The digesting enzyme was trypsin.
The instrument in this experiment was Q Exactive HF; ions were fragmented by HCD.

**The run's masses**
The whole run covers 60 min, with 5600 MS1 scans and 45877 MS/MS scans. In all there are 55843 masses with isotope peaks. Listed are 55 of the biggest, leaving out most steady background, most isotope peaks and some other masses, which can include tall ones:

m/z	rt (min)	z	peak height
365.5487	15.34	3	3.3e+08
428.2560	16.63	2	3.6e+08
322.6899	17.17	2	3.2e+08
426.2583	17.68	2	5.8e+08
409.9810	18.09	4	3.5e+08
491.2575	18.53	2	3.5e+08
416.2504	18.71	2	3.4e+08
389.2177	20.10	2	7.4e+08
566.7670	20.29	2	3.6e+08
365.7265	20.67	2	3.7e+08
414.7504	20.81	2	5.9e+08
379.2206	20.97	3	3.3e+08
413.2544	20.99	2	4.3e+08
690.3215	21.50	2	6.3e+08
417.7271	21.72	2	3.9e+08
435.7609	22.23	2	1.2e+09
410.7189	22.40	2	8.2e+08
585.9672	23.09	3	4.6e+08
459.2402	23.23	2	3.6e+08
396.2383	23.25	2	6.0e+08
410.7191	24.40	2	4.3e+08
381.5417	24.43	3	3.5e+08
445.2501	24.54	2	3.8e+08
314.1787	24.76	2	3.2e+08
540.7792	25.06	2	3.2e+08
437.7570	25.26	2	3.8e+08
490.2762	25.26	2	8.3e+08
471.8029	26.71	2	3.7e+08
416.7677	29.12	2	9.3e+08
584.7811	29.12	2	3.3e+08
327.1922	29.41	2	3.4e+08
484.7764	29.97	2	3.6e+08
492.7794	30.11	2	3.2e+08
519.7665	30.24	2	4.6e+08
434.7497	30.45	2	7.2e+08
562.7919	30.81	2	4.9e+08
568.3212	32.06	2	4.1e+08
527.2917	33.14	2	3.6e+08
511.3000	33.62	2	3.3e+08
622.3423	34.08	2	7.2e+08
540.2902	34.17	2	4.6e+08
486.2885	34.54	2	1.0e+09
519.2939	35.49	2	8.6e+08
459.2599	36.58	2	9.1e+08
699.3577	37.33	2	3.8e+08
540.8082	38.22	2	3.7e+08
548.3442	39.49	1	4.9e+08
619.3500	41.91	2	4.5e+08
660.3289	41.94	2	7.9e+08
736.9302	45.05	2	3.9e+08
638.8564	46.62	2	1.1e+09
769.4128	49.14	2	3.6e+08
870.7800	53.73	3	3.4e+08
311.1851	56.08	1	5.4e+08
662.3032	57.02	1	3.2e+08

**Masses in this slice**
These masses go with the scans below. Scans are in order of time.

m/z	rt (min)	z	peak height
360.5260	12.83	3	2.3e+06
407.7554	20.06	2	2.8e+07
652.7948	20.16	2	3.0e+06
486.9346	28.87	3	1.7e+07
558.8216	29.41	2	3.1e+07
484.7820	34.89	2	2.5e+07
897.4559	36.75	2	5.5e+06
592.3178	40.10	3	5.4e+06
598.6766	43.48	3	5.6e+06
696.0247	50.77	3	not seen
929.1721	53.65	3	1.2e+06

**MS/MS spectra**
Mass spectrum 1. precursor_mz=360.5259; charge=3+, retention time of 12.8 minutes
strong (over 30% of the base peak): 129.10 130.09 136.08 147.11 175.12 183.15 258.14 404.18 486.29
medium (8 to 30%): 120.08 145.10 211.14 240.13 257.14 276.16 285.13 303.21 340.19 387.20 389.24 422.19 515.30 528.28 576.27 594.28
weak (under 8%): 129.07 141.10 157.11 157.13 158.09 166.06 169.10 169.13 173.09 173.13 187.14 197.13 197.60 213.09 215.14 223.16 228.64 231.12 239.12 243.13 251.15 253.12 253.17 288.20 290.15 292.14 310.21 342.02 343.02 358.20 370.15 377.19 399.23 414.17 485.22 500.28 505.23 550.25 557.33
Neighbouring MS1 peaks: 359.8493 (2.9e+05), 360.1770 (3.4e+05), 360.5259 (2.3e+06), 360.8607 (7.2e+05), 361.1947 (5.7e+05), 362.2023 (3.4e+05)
ID: HFHTAPLEK (confidence 0.99)
Peak identities: 147.11 y1; 276.16 y2; 389.24 y3; 486.29 y4; 557.33 y5; 285.13 b2; 422.19 b3; 594.28 b5; 129.10 y1-H2O; 130.09 y1-NH3; 258.14 y2-H2O; 404.18 b3-H2O; 505.23 b4-H2O; 253.12 b4-H2O(2+); 576.27 b5-H2O; 257.14 a2; 141.10 internal AP-CO; 145.10 internal TA-CO; 169.10 internal AP; 173.09 internal TA; 183.15 internal PL-CO; 211.14 internal PL; 215.14 internal LE-CO; 239.12 internal HT; 243.13 internal LE; 340.19 internal PLE; 120.08 immonium F

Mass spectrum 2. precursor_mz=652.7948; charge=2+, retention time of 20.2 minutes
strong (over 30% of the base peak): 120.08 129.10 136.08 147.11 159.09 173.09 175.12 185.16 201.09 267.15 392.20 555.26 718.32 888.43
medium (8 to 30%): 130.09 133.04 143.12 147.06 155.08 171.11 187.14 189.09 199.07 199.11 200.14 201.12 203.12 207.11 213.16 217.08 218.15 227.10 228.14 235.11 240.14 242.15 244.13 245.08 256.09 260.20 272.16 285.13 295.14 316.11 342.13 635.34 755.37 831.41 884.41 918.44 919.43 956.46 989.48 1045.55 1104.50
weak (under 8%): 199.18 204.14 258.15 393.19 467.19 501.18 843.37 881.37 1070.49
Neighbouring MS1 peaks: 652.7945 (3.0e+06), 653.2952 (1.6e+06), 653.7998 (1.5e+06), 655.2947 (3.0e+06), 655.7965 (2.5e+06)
ID: AEDTGIYYC[+71.0371]AK (confidence 0.90)
Peak identities: 147.11 y1; 218.15 y2; 392.20 y3; 555.26 y4; 718.32 y5; 831.41 y6; 888.43 y7; 989.48 y8; 1104.50 y9; 201.09 b2; 316.11 b3; 129.10 y1-H2O; 130.09 y1-NH3; 200.14 y2-H2O; 201.12 y2-NH3; 173.09 a2; 143.12 internal GI-CO; 171.11 internal GI; 189.09 internal DT-CO; 199.07 internal DT-H2O; 217.08 internal DT; 245.08 internal ED; 272.16 internal TGI; 501.18 internal YYC[+71.0371]; 136.08 immonium Y

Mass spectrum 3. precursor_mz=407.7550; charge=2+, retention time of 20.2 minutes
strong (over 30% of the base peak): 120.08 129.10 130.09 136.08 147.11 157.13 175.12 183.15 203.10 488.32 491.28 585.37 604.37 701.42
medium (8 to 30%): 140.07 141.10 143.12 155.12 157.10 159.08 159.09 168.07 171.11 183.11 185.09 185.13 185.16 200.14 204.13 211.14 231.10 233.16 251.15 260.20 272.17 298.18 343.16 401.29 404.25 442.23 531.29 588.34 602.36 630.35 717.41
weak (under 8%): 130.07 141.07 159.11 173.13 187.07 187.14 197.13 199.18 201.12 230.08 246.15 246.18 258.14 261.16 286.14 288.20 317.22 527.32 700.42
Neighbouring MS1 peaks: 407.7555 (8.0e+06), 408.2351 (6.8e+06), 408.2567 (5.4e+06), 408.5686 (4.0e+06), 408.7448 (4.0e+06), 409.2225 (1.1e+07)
ID: IPLSSGIK (confidence 0.99)
Peak identities: 147.11 y1; 260.20 y2; 317.22 y3; 404.25 y4; 491.28 y5; 604.37 y6; 701.42 y7; 211.14 b2; 129.10 y1-H2O; 130.09 y1-NH3; 183.15 a2; 258.14 internal SGI; 298.18 internal PLS; 442.23 internal PLSSG

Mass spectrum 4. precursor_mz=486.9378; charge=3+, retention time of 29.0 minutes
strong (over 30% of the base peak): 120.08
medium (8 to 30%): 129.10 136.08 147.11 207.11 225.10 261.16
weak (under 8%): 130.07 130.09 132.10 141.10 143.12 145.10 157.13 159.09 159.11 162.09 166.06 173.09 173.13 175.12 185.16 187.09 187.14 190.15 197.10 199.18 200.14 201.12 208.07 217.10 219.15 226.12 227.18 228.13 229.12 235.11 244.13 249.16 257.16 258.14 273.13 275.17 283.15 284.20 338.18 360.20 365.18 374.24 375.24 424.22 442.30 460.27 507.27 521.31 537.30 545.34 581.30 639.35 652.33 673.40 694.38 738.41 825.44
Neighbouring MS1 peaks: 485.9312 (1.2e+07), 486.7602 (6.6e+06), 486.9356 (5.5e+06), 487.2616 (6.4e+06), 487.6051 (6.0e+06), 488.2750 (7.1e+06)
ID: SHIKDILDLYNK (confidence 0.99)
Peak identities: 147.11 y1; 261.16 y2; 424.22 y3; 537.30 y4; 652.33 y5; 225.10 b2; 338.18 b3; 581.30 b5; 694.38 b6; 129.10 y1-H2O; 130.09 y1-NH3; 244.13 y2-NH3; 197.10 a2; 136.08 immonium Y

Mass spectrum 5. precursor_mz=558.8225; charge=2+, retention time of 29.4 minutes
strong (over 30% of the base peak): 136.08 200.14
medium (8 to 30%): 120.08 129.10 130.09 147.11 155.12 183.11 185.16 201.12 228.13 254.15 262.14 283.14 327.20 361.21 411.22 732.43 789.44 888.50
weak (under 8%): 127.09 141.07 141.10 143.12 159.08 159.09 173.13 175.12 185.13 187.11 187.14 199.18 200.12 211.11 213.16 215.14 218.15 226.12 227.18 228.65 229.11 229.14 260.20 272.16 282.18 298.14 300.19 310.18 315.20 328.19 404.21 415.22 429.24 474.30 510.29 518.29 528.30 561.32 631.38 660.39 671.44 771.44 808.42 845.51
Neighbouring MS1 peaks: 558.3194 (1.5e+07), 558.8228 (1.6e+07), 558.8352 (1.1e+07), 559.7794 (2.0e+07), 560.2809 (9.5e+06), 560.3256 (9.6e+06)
ID: NLVEVSLVDK selected as M+1 (confidence 0.99)
Peak identities: 147.11 y1; 262.14 y2; 361.21 y3; 474.30 y4; 561.32 y5; 660.39 y6; 789.44 y7; 888.50 y8; 228.13 b2; 327.20 b3; 129.10 y1-H2O; 130.09 y1-NH3; 272.16 y5-H2O(2+); 211.11 b2-NH3; 310.18 b3-NH3; 200.14 a2; 173.13 internal SL-CO; 183.11 internal SL-H2O; 185.16 internal LV-CO; 187.11 internal VS; 201.12 internal SL; 213.16 internal LV; 282.18 internal VSL-H2O; 300.19 internal VSL; 415.22 internal VEVS; 429.24 internal EVSL

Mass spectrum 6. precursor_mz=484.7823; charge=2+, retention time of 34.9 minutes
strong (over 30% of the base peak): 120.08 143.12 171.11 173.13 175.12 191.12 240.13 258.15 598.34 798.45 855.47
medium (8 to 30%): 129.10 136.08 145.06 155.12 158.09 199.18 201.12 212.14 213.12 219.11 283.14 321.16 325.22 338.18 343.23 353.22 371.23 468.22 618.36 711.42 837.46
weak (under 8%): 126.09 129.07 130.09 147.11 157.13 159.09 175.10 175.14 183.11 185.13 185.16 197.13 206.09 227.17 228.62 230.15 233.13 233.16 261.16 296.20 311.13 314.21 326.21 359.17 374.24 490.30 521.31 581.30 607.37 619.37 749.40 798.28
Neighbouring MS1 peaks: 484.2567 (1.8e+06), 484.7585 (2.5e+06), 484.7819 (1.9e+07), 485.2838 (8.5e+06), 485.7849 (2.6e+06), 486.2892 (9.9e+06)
ID: LGSLLFYR (confidence 0.99)
Peak identities: 175.12 y1; 338.18 y2; 598.34 y4; 711.42 y5; 798.45 y6; 855.47 y7; 171.11 b2; 258.15 b3; 371.23 b4; 158.09 y1-NH3; 321.16 y2-NH3; 468.22 y3-NH3; 581.30 y4-NH3; 837.46 y7-H2O; 240.13 b3-H2O; 353.22 b4-H2O; 143.12 a2; 230.15 a3; 343.23 a4; 145.06 internal GS; 173.13 internal SL-CO; 183.11 internal SL-H2O; 199.18 internal LL-CO; 201.12 internal SL; 227.17 internal LL; 233.16 internal LF-CO; 261.16 internal LF; 296.20 internal SLL-H2O; 314.21 internal SLL; 120.08 immonium F; 136.08 immonium Y

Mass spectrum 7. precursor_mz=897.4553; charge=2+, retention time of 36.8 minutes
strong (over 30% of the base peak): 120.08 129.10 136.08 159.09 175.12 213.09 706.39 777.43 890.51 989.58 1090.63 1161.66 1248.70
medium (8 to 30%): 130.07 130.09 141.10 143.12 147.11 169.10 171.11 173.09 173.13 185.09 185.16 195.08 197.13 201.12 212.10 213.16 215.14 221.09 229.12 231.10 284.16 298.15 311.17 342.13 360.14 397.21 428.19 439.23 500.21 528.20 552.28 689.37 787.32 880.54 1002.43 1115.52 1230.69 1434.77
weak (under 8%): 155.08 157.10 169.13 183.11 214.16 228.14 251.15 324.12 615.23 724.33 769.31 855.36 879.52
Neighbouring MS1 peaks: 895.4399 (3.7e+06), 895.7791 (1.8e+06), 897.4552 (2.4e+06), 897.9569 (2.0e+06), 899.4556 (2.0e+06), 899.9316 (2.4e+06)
ID: ETEWSATVLTPGIYAR (confidence 0.99)
Peak identities: 175.12 y1; 777.43 y7; 890.51 y8; 989.58 y9; 1090.63 y10; 1161.66 y11; 1248.70 y12; 1434.77 y13; 231.10 b2; 360.14 b3; 1230.69 y12-H2O; 213.09 b2-H2O; 342.13 b3-H2O; 787.32 b7-H2O; 143.12 internal GI-CO; 155.08 internal PG; 171.11 internal GI; 173.09 internal AT; 173.13 internal TV-CO; 183.11 internal TV-H2O; 185.16 internal VL-CO; 197.13 internal LT-H2O; 201.12 internal TV; 213.16 internal VL; 215.14 internal LT; 136.08 immonium Y; 159.09 immonium W

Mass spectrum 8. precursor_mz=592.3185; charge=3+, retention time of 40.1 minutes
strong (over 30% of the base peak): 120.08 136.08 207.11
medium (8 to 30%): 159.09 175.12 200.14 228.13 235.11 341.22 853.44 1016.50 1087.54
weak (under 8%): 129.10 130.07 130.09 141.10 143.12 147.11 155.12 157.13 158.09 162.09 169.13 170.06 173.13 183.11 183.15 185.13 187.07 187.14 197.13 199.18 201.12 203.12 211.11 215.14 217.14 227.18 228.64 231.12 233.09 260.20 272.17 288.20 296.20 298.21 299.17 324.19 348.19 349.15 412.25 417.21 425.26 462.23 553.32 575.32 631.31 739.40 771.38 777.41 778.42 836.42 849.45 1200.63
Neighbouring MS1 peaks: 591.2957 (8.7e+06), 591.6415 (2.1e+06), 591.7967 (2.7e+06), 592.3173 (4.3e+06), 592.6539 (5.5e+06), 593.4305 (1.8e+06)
ID: YALNLLAYNWQHIR (confidence 0.99)
Peak identities: 175.12 y1; 288.20 y2; 425.26 y3; 553.32 y4; 739.40 y5; 853.44 y6; 1016.50 y7; 1087.54 y8; 1200.63 y9; 235.11 b2; 348.19 b3; 462.23 b4; 575.32 b5; 158.09 y1-NH3; 836.42 y6-NH3; 207.11 a2; 157.13 internal AL-CO; 185.13 internal AL; 199.18 internal LL-CO; 200.14 internal LN-CO; 227.18 internal LL; 228.13 internal LN; 298.21 internal LLA; 299.17 internal ALN; 341.22 internal LNL; 349.15 internal AYN; 412.25 internal ALNL; 136.08 immonium Y; 159.09 immonium W

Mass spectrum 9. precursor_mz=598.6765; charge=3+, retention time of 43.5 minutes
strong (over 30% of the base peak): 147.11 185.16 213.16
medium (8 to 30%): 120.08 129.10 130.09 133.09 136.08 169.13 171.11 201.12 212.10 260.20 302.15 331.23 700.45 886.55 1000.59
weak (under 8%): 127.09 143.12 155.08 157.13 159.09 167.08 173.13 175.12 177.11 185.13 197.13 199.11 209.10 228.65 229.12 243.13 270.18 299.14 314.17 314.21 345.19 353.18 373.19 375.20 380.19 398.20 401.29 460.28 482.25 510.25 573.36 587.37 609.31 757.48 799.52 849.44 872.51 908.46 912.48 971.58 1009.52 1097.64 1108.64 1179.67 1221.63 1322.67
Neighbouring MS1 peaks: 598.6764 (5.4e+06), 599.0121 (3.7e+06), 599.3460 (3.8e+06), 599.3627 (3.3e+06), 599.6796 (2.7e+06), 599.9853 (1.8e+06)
ID: IVTPGFAHVDALLEAIK (confidence 0.99)
Peak identities: 147.11 y1; 260.20 y2; 331.23 y3; 460.28 y4; 573.36 y5; 757.48 y7; 872.51 y8; 971.58 y9; 1108.64 y10; 1179.67 y11; 213.16 b2; 314.21 b3; 129.10 y1-H2O; 130.09 y1-NH3; 185.16 a2; 127.09 internal PG-CO; 155.08 internal PG; 157.13 internal AL-CO; 171.11 internal TP-CO; 173.13 internal VT-CO; 185.13 internal AL; 199.11 internal TP; 201.12 internal VT; 209.10 internal AH; 243.13 internal LE; 302.15 internal PGF; 314.17 internal LEA; 373.19 internal PGFA; 510.25 internal PGFAH; 609.31 internal PGFAHV; 120.08 immonium F

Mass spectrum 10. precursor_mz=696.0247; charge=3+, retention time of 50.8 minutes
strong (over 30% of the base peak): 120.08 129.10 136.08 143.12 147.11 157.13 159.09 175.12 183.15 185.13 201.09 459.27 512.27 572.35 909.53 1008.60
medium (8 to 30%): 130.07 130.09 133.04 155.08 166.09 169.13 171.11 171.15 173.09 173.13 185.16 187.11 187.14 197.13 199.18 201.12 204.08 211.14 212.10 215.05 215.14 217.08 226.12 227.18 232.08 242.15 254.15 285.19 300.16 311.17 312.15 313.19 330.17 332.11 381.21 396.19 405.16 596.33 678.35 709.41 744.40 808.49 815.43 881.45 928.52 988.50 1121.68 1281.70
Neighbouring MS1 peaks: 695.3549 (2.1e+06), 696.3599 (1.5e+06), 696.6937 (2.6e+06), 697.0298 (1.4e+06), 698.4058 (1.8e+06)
ID: AC[+57.0215]DTLLMC[+57.0215]IVTVLNHGLR (confidence 0.98)
Peak identities: 175.12 y1; 596.33 y5; 709.41 y6; 808.49 y7; 909.53 y8; 1008.60 y9; 1121.68 y10; 1281.70 y11; 232.08 b2; 204.08 a2; 133.04 immonium C(cam)

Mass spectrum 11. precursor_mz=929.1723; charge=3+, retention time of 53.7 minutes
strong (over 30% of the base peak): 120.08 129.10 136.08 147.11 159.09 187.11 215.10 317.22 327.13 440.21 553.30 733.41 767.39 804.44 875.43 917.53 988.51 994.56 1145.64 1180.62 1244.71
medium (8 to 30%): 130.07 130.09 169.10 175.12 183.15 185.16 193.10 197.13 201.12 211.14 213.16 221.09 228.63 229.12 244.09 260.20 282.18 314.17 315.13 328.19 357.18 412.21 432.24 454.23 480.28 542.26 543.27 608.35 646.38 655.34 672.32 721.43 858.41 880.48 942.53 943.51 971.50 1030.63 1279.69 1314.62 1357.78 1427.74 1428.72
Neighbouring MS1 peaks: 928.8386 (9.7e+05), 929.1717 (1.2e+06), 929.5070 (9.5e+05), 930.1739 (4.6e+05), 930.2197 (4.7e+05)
ID: not identified

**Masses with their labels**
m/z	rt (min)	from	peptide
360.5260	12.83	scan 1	HFHTAPLEK
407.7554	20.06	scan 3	IPLSSGIK
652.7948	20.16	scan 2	AEDTGIYYC[+71.0371]AK
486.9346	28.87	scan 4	SHIKDILDLYNK
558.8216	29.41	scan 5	NLVEVSLVDK selected as M+1
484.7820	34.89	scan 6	LGSLLFYR
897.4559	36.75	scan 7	ETEWSATVLTPGIYAR
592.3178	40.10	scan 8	YALNLLAYNWQHIR
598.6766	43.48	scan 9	IVTPGFAHVDALLEAIK
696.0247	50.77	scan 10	AC[+57.0215]DTLLMC[+57.0215]IVTVLNHGLR
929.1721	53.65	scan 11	unassigned